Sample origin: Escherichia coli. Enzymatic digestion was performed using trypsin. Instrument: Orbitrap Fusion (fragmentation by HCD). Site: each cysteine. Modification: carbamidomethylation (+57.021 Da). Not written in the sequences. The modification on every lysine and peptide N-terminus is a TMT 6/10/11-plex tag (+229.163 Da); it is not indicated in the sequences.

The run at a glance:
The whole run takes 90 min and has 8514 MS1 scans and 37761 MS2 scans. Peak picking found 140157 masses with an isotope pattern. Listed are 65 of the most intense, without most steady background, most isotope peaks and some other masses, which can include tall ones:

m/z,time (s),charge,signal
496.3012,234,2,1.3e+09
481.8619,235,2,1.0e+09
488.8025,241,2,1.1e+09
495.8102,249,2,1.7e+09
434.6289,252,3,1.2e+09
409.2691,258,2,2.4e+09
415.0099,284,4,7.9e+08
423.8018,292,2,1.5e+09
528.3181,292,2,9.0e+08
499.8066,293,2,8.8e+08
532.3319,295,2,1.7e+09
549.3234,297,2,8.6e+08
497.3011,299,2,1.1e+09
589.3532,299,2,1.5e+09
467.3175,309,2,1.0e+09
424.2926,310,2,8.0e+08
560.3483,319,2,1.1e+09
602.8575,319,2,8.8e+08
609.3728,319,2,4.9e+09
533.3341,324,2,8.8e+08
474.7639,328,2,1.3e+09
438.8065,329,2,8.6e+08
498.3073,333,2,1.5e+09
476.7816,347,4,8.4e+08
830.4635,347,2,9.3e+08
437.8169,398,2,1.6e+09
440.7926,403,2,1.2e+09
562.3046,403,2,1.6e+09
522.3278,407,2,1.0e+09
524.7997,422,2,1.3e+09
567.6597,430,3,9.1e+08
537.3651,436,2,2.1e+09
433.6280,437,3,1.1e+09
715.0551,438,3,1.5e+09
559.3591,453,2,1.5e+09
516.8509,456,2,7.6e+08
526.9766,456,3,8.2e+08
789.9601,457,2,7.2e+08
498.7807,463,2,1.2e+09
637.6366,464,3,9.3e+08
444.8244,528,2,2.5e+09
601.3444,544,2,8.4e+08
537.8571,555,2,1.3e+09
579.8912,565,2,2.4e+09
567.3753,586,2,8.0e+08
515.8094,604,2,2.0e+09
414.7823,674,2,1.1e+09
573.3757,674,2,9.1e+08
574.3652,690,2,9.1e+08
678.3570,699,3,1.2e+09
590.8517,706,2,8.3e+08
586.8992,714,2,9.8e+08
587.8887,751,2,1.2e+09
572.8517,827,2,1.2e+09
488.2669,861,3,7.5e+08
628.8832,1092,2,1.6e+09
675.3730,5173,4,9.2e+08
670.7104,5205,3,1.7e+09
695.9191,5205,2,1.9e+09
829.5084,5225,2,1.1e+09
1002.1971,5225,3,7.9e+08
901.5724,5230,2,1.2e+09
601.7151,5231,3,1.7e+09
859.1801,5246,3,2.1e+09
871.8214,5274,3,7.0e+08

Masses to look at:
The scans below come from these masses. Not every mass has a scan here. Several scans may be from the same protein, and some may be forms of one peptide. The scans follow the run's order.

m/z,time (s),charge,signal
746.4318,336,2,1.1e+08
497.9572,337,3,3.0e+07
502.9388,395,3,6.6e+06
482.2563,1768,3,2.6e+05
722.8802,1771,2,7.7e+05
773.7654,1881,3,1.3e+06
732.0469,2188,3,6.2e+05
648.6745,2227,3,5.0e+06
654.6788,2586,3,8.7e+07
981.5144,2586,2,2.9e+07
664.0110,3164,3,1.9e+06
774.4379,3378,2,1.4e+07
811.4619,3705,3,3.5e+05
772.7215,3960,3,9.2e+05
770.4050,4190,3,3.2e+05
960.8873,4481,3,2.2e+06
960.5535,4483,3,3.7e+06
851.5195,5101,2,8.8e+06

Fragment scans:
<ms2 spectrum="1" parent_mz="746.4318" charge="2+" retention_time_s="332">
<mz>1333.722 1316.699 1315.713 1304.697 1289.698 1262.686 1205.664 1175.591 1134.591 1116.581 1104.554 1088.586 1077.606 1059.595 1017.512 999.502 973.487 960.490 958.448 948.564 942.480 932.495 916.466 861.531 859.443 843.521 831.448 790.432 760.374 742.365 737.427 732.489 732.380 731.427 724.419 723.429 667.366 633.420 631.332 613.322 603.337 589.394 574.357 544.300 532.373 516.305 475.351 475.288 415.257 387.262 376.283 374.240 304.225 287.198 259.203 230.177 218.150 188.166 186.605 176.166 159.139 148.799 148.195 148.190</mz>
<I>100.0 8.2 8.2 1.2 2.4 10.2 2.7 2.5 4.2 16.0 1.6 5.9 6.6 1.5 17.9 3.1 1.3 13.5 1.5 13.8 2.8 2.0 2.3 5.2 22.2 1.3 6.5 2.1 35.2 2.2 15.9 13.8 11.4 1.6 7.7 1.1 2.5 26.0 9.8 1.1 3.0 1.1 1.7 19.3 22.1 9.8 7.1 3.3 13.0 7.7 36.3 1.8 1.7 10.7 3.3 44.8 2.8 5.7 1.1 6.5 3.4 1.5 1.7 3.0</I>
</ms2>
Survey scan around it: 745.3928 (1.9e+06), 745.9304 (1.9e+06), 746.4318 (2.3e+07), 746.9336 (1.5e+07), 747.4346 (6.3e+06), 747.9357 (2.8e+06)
Best candidate: GQESEVTGVK (0.99)
Identified fragments: 376.283: y1, 475.351: y2, 532.373: y3, 633.420: y4, 732.489: y5, 861.531: y6, 948.564: y7, 1077.606: y8, 1205.664: y9, 603.337: y9++, 287.198: b1, 415.257: b2, 544.300: b3, 631.332: b4, 760.374: b5, 859.443: b6, 960.490: b7, 1017.512: b8, 1116.581: b9, 843.521: y6-H2O, 1059.595: y8-H2O, 613.322: b4-H2O, 742.365: b5-H2O, 942.480: b7-H2O, 999.502: b8-H2O, 259.203: a1, 387.262: a2, 516.305: a3, 732.380: a5, 831.448: a6, 932.495: a7, 1088.586: a9, 737.427: prec-H2O++

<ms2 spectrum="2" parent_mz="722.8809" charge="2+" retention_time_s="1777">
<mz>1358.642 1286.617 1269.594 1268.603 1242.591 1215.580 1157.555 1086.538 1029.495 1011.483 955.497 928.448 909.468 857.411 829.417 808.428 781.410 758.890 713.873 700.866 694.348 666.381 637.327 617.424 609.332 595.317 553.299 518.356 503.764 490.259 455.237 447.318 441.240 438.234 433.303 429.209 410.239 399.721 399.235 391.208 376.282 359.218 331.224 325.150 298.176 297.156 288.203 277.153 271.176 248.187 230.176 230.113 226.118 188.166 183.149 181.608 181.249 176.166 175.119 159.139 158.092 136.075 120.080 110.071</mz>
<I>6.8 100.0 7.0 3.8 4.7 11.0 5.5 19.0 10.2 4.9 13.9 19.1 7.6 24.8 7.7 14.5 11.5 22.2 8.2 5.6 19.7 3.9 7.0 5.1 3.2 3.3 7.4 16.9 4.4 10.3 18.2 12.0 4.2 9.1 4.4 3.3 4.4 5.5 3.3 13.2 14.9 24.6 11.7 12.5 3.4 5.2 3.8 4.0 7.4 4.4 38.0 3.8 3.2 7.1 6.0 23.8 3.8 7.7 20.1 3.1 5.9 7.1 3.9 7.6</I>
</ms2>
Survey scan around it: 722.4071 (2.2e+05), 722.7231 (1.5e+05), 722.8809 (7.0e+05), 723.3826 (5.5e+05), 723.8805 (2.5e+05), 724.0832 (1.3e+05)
Best candidate: EMFGYATQLR (0.99)
Identified fragments: 175.119: y1, 288.203: y2, 808.428: y7, 955.497: y8, 1086.538: y9, 359.218: b1, 490.259: b2, 637.327: b3, 694.348: b4, 857.411: b5, 928.448: b6, 1029.495: b7, 1157.555: b8, 158.092: y1-NH3, 271.176: y2-NH3, 399.235: y3-NH3, 1011.483: b7-H2O, 331.224: a1, 609.332: a3, 829.417: a5, 713.873: prec-H2O++, 120.080: immonium F, 136.075: immonium Y

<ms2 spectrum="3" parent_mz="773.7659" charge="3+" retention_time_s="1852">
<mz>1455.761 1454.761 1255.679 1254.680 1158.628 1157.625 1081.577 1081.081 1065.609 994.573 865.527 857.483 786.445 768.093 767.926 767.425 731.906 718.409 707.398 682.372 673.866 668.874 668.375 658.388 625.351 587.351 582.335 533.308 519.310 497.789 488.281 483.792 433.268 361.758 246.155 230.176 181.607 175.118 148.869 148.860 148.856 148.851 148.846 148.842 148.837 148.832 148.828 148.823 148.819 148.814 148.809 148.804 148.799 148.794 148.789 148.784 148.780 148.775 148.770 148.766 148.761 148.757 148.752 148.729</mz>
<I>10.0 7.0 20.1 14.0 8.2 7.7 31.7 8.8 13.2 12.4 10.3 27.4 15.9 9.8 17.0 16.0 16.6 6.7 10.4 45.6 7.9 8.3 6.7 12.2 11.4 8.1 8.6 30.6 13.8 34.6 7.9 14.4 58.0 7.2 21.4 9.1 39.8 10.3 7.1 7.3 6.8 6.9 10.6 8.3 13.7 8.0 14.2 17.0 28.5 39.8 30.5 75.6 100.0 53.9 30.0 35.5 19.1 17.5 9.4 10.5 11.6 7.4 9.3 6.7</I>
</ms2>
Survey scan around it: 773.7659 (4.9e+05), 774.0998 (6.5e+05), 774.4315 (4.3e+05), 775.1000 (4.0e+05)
Best candidate: KYDEAPSNVAQAVIEAR (0.99)
Identified fragments: 175.118: y1, 246.155: y2, 488.281: y4, 587.351: y5, 658.388: y6, 786.445: y7, 857.483: y8, 1157.625: y11, 1254.680: y12, 1454.761: y14, 865.527: b3, 433.268: b3++, 994.573: b4, 497.789: b4++, 1065.609: b5, 533.308: b5++, 625.351: b7++, 682.372: b8++, 731.906: b9++, 767.425: b10++, 673.866: b8-NH3++, 768.093: prec-NH3+++, 767.926: b10++ isotope, 1158.628: y11 isotope, 1255.679: y12 isotope, 1455.761: y14 isotope

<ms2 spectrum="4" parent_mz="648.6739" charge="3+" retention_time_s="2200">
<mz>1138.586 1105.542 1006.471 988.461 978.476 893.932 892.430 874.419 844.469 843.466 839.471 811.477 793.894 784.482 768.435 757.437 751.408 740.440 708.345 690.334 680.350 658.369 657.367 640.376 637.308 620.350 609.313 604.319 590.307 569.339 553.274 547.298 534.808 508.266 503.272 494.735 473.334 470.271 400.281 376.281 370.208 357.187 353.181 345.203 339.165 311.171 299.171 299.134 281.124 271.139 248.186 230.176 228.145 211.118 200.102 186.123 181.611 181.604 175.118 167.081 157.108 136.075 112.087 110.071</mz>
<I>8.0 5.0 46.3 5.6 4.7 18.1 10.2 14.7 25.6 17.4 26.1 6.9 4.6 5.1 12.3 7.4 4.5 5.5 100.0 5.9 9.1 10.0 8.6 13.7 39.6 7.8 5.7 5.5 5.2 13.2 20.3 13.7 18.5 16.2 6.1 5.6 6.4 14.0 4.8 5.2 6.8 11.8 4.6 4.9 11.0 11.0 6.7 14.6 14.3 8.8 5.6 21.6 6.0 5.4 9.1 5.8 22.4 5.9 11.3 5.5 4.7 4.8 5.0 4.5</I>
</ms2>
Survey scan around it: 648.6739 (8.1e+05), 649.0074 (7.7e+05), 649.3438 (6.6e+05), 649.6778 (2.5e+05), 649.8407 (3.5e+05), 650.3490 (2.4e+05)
Best candidate: YDEAPSNVAQAVIE(-18.01)AR (0.30)
Identified fragments: 175.118: y1, 357.187: y3, 470.271: y4, 569.339: y5, 640.376: y6, 768.435: y7, 839.471: y8, 637.308: b3, 708.345: b4, 892.430: b6, 1006.471: b7, 1105.542: b8, 157.108: y1-H2O, 228.145: y2-H2O, 751.408: y7-NH3, 690.334: b4-H2O, 874.419: b6-H2O, 988.461: b7-H2O, 609.313: a3, 978.476: a7, 200.102: internal-AQ, 271.139: internal-AQA, 281.124: internal-PSN-H2O, 299.134: internal-PSN, 299.171: internal-VAQ, 370.208: internal-VAQA, 112.087: immonium R-NH3, 136.075: immonium Y

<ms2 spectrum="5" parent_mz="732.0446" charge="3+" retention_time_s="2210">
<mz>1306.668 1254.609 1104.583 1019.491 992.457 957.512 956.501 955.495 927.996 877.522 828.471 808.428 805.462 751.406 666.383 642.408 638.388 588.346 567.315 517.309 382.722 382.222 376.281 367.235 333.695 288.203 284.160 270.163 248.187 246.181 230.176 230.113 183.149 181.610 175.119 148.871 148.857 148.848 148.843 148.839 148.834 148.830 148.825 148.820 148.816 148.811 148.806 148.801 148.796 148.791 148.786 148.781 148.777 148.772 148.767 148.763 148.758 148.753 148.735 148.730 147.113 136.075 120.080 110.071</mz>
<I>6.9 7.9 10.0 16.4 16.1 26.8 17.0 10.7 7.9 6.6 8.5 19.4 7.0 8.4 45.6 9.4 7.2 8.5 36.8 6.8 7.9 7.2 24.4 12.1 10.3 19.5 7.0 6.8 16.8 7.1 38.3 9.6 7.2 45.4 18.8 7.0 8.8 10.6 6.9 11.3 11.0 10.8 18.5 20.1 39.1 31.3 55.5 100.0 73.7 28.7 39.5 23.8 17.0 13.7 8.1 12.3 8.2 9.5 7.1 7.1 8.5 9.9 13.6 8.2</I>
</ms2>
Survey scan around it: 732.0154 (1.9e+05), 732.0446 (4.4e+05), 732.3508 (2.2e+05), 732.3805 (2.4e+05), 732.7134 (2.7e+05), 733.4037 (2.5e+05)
Relative to scan 2, this peptide measures about 749.36 Da heavier. Shared peaks include that scan's y1, y2, y7 and y8.
Best candidate: HAEVPLSEM(+15.99)FGYATQLR (0.99)
Identified fragments: 175.119: y1, 288.203: y2, 517.309: y4, 588.346: y5, 751.406: y6, 808.428: y7, 955.495: y8, 367.235: b1, 567.315: b3, 284.160: b3++, 666.383: b4, 333.695: b4++, 382.222: b5++, 1254.609: y11-CH4SO, 110.071: immonium H, 120.080: immonium F, 136.075: immonium Y

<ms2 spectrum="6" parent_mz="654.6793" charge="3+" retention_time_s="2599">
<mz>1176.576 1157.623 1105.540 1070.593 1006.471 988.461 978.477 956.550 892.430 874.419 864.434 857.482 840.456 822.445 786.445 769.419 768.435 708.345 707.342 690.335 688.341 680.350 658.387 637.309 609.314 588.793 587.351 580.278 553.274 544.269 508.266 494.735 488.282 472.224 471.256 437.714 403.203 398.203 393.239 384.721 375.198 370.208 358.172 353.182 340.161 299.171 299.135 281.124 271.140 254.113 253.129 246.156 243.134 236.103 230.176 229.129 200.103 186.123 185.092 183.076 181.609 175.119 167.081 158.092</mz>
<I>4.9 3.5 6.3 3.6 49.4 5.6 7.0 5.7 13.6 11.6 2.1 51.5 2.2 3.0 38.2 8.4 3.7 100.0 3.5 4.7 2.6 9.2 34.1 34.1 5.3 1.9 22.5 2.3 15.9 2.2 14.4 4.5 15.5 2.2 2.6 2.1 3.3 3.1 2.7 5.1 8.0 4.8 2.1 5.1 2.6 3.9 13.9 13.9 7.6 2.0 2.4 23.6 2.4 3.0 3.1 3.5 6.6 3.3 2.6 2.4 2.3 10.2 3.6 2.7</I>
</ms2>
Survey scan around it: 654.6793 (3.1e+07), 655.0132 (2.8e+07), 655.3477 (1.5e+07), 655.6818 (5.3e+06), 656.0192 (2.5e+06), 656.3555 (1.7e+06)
Against scan 3, the neutral mass is about 357.26 Da lighter. The peaks in common include that scan's y1, y2, y4, y5, y6, y7, y8 and y11. Moved by the same mass: that scan's b4 to 637.309 (b3 here), b5 to 708.345 (b4 here).
Best candidate: YDEAPSNVAQAVIEAR (0.99)
Identified fragments: 175.119: y1, 246.156: y2, 375.198: y3, 488.282: y4, 587.351: y5, 658.387: y6, 786.445: y7, 857.482: y8, 956.550: y9, 1070.593: y10, 1157.623: y11, 637.309: b3, 708.345: b4, 892.430: b6, 1006.471: b7, 1105.540: b8, 1176.576: b9, 158.092: y1-NH3, 229.129: y2-NH3, 358.172: y3-NH3, 471.256: y4-NH3, 768.435: y7-H2O, 769.419: y7-NH3, 384.721: y7-H2O++, 840.456: y8-NH3, 690.335: b4-H2O, 874.419: b6-H2O, 988.461: b7-H2O, 609.314: a3, 864.434: a6, 978.477: a7, 167.081: internal-PS-H2O, 185.092: internal-PS, 200.103: internal-AQ, 243.134: internal-IE, 271.140: internal-AQA, 281.124: internal-PSN-H2O, 299.135: internal-PSN, 299.171: internal-VAQ, 370.208: internal-VAQA, 398.203: internal-PSNV

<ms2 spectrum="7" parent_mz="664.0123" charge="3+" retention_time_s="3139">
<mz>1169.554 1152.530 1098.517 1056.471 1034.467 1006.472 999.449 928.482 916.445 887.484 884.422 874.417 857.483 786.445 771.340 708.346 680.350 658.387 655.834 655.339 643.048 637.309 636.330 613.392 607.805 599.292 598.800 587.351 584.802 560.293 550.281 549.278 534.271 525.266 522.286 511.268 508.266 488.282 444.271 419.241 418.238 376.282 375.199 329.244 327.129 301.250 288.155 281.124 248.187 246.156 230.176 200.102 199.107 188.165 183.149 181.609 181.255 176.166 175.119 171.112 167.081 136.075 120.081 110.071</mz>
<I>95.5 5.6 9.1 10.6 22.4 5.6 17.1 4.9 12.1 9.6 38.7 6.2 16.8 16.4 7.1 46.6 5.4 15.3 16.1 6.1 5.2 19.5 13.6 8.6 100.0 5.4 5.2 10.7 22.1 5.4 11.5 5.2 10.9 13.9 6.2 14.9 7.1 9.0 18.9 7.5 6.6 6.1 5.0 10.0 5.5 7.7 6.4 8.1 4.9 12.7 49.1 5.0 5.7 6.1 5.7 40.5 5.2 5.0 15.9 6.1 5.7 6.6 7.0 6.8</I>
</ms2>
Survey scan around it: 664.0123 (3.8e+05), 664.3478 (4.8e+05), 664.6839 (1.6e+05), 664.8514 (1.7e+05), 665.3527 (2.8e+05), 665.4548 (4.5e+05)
Compared with scan 6, this peptide measures about 28.00 Da heavier. The peaks in common include that scan's y1, y2, y3, y4, y5, y6, y7 and y8. Shifted by that mass: that scan's b7 to 1034.467.
Best candidate: YDEAPS(+27.99)NVAQAVIEAR (0.75)
Identified fragments: 175.119: y1, 246.156: y2, 375.199: y3, 488.282: y4, 587.351: y5, 658.387: y6, 786.445: y7, 857.483: y8, 637.309: b3, 708.346: b4, 1034.467: b7, 584.802: y11-NH3++, 1006.472: a7, 327.129: internal-PS(+27.99)N, 136.075: immonium Y

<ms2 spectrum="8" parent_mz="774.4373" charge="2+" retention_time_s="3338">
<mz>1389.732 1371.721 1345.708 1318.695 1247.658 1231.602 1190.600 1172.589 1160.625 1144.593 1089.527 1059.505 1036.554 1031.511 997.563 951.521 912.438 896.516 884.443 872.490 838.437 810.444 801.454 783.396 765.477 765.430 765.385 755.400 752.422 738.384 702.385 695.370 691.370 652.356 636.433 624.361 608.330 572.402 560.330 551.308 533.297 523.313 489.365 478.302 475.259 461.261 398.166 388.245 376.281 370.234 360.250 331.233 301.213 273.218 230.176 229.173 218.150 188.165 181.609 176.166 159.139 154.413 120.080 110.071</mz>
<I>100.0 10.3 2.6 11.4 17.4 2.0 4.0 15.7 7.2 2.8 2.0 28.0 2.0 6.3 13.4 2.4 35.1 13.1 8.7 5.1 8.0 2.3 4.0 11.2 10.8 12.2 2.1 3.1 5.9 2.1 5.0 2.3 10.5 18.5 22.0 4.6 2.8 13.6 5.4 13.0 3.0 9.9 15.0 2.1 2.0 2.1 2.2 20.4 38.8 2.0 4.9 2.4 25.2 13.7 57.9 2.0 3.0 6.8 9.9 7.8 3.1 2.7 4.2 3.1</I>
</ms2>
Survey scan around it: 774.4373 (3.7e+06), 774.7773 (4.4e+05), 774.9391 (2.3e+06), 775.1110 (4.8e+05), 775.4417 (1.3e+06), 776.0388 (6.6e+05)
Best candidate: ASYTMEFLK (0.99)
Identified fragments: 376.281: y1, 489.365: y2, 636.433: y3, 765.477: y4, 896.516: y5, 997.563: y6, 1160.625: y7, 1247.658: y8, 301.213: b1, 388.245: b2, 551.308: b3, 652.356: b4, 783.396: b5, 912.438: b6, 1059.505: b7, 1172.589: b8, 370.234: b2-H2O, 533.297: b3-H2O, 765.385: b5-H2O, 273.218: a1, 360.250: a2, 523.313: a3, 624.361: a4, 755.400: a5, 884.443: a6, 1031.511: a7, 1144.593: a8, 765.430: prec-H2O++, 120.080: immonium F

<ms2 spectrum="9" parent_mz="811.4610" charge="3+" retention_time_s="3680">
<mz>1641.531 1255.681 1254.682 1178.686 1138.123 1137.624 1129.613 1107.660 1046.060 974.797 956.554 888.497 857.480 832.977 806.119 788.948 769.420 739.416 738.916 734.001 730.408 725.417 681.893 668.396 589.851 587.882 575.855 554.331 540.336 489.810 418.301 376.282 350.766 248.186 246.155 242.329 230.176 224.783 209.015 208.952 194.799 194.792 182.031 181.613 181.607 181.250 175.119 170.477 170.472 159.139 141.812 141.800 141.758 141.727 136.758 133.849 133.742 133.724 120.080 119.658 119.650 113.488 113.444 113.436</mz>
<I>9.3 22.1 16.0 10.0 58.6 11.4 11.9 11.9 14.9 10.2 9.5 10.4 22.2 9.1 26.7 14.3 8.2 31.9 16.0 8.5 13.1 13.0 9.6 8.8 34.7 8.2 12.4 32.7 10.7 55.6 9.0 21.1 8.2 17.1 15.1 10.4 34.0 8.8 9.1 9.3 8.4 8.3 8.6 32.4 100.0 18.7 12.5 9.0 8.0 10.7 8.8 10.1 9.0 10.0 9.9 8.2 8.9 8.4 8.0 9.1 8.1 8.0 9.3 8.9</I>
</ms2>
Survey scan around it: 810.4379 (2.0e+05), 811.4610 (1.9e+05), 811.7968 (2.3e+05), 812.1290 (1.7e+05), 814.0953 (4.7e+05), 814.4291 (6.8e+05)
Compared with scan 3, this peptide measures about 113.09 Da heavier. Shared peaks include that scan's y1, y2, y8 and y12. Moved by the same mass, divided by the ion's charge: that scan's b3++ to 489.810 (b4++ here), b4 to 1107.660 (b5 here), b4++ to 554.331 (b5++ here), b5 to 1178.686 (b6 here), b5++ to 589.851 (b6++ here).
Best candidate: LKYDEAPSNVAQAVIEAR (0.99)
Identified fragments: 175.119: y1, 246.155: y2, 857.480: y8, 956.554: y9, 1254.682: y12, 350.766: b2++, 489.810: b4++, 1107.660: b5, 554.331: b5++, 1178.686: b6, 589.851: b6++, 681.893: b8++, 738.916: b9++, 1129.613: b17++, 769.420: y7-NH3, 730.408: b9-NH3++, 1255.681: y12 isotope

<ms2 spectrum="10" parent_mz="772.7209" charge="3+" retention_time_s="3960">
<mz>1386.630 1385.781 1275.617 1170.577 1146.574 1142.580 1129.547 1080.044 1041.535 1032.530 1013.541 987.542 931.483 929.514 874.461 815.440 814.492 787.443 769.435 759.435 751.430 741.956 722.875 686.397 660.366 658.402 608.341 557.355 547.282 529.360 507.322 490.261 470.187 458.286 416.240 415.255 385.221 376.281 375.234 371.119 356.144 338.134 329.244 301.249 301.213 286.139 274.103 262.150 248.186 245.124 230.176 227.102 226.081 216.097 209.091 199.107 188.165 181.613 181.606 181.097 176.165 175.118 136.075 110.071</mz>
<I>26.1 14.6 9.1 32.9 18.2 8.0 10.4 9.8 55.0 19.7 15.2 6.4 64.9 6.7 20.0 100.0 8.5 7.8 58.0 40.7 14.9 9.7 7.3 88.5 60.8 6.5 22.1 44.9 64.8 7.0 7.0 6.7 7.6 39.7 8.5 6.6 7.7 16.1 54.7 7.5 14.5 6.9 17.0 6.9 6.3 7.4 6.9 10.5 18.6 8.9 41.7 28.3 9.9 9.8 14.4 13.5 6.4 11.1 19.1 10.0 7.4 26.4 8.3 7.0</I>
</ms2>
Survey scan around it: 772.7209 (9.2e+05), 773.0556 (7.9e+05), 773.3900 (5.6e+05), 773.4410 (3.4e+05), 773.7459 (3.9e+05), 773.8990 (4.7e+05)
Best candidate: VEVET(+27.99)PEENTGDVIGDLSR (0.80)
Identified fragments: 175.118: y1, 262.150: y2, 375.234: y3, 490.261: y4, 547.282: y5, 660.366: y6, 759.435: y7, 874.461: y8, 931.483: y9, 1032.530: y10, 1146.574: y11, 1275.617: y12, 686.397: b4, 815.440: b5, 1041.535: b7, 1170.577: b8, 245.124: y2-NH3, 1129.547: y11-NH3, 787.443: a5, 1142.580: a8, 199.107: internal-T(+27.99)P-CO, 209.091: internal-T(+27.99)P-H2O, 216.097: internal-NT, 227.102: internal-T(+27.99)P, 274.103: internal-TGD, 286.139: internal-IGD, 338.134: internal-ET(+27.99)P-H2O, 356.144: internal-ET(+27.99)P, 470.187: internal-PEEN

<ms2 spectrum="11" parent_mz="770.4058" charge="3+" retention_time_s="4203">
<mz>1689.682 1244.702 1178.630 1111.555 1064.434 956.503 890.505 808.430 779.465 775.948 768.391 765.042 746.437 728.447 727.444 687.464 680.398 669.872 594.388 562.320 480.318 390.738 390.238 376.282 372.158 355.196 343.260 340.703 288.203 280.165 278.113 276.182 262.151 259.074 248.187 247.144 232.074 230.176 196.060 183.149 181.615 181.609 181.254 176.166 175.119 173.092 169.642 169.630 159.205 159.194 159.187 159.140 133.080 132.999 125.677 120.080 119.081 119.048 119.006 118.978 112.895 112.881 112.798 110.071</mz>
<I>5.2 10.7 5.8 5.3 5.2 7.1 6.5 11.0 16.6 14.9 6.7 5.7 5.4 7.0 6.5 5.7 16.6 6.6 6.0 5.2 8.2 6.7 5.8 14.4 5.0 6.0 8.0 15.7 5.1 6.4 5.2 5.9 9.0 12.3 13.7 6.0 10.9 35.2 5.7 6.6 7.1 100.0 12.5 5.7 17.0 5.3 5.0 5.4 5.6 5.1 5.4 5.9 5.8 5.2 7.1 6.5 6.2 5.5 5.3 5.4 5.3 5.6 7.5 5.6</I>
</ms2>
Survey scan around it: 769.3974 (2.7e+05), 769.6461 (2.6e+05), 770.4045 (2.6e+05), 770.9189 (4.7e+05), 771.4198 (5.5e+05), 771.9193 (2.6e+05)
Best candidate: IHAEVPLSEM(+15.99)FGYATQ(+0.98)LR selected as M+1 (0.45); else IHAEVPLSEM(+15.99)FGYATQLR selected as M+2 (0.30)
Either deamidation, or the instrument picked a heavier isotope.
Identified fragments for the leading candidate: 175.119: y1, 288.203: y2, 956.503: y8, 343.260: b1, 480.318: b2, 276.182: b3++, 680.398: b4, 340.703: b4++, 779.465: b5, 390.238: b5++, 110.071: immonium H, 120.080: immonium F, 390.738: b5++ isotope

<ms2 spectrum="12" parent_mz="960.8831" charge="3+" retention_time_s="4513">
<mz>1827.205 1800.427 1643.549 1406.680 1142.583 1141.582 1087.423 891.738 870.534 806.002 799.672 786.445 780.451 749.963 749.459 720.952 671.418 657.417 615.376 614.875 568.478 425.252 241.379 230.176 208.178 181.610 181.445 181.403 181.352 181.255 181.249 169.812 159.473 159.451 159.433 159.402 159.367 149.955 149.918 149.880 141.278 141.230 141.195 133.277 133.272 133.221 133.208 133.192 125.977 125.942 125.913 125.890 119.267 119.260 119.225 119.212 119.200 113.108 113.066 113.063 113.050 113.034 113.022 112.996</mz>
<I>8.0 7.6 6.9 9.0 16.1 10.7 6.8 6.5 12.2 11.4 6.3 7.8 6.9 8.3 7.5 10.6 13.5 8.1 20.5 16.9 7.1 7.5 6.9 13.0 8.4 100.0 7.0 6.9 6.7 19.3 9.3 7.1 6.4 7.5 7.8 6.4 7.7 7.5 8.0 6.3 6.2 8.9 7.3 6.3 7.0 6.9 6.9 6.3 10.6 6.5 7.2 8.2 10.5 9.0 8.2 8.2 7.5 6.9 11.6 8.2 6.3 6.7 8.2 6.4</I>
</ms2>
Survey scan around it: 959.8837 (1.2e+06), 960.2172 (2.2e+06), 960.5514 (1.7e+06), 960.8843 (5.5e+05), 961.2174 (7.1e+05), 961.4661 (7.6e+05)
Best candidate: EQSKPVTIVGLQPEEGSSIPGIR selected as M+1 (0.45); else EQSKPVTIVGLQ(+0.98)PEEGSSIPGIR (0.35)
Either deamidation, or the instrument picked a heavier isotope.
Identified fragments for the leading candidate: 786.445: y8, 1141.582: y11, 614.875: b7++, 671.418: b8++, 720.952: b9++, 749.459: b10++, 806.002: b11++, 425.252: y4-NH3, 615.376: b7++ isotope, 749.963: b10++ isotope, 1142.583: y11 isotope

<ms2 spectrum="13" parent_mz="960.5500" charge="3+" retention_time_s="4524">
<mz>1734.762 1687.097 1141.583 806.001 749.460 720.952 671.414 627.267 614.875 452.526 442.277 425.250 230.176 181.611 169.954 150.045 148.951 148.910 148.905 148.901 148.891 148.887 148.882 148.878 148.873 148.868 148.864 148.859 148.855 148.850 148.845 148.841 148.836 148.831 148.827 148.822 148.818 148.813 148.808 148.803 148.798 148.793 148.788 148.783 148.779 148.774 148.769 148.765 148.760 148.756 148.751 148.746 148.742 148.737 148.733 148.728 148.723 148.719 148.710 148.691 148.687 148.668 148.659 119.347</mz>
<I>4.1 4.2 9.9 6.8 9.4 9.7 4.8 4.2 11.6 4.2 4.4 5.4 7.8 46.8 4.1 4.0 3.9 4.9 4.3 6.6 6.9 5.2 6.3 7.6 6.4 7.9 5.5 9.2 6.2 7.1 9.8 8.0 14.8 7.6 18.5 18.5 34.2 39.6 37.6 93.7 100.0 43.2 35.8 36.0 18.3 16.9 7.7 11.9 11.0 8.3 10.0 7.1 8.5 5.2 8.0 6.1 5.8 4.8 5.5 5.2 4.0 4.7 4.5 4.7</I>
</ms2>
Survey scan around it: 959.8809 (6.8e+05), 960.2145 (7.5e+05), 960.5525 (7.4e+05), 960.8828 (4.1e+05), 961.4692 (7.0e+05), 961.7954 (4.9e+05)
Best candidate: EQSKPVTIVGLQPEEGSSIPGIR (0.90)
Identified fragments: 442.277: y4, 1141.583: y11, 614.875: b7++, 671.414: b8++, 720.952: b9++, 749.460: b10++, 806.001: b11++, 425.250: y4-NH3

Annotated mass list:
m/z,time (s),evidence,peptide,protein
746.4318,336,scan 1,GQESEVTGVK,fusA
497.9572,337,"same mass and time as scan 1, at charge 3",GQESEVTGVK,fusA
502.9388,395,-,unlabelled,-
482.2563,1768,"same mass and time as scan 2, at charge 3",EMFGYATQLR,fusA
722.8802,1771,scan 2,EMFGYATQLR,fusA
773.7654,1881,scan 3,KYDEAPSNVAQAVIEAR,fusA
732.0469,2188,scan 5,HAEVPLSEM(+15.99)FGYATQLR,fusA
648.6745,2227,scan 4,YDEAPSNVAQAVIE(-18.01)AR (only a guess),"fusA, if the peptide is right"
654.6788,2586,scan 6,YDEAPSNVAQAVIEAR,fusA
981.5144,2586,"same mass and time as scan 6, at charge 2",YDEAPSNVAQAVIEAR,fusA
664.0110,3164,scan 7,YDEAPS(+27.99)NVAQAVIEAR (uncertain),"fusA, if the peptide is right"
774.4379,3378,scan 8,ASYTMEFLK,fusA
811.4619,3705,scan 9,LKYDEAPSNVAQAVIEAR,fusA
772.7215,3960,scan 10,VEVET(+27.99)PEENTGDVIGDLSR (uncertain),"fusA, if the peptide is right"
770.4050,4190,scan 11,IHAEVPLSEM(+15.99)FGYATQ(+0.98)LR selected as M+1 (only a guess),"fusA, if the peptide is right"
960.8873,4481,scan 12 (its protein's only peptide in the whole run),EQSKPVTIVGLQPEEGSSIPGIR selected as M+1 (uncertain),cysM (rests on one peptide)
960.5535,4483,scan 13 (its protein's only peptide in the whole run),EQSKPVTIVGLQPEEGSSIPGIR,cysM (rests on one peptide)
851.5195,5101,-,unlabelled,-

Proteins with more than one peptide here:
- Scans 1, 2, 3, 5, 6, 8 and 9: 7 peptides of Elongation factor G (fusA, P0A6N0). These scans cover residues 644-653, 655-671 and 678-702 of its 704 residues. Scans 4, 7, 10 and 11 may belong here too.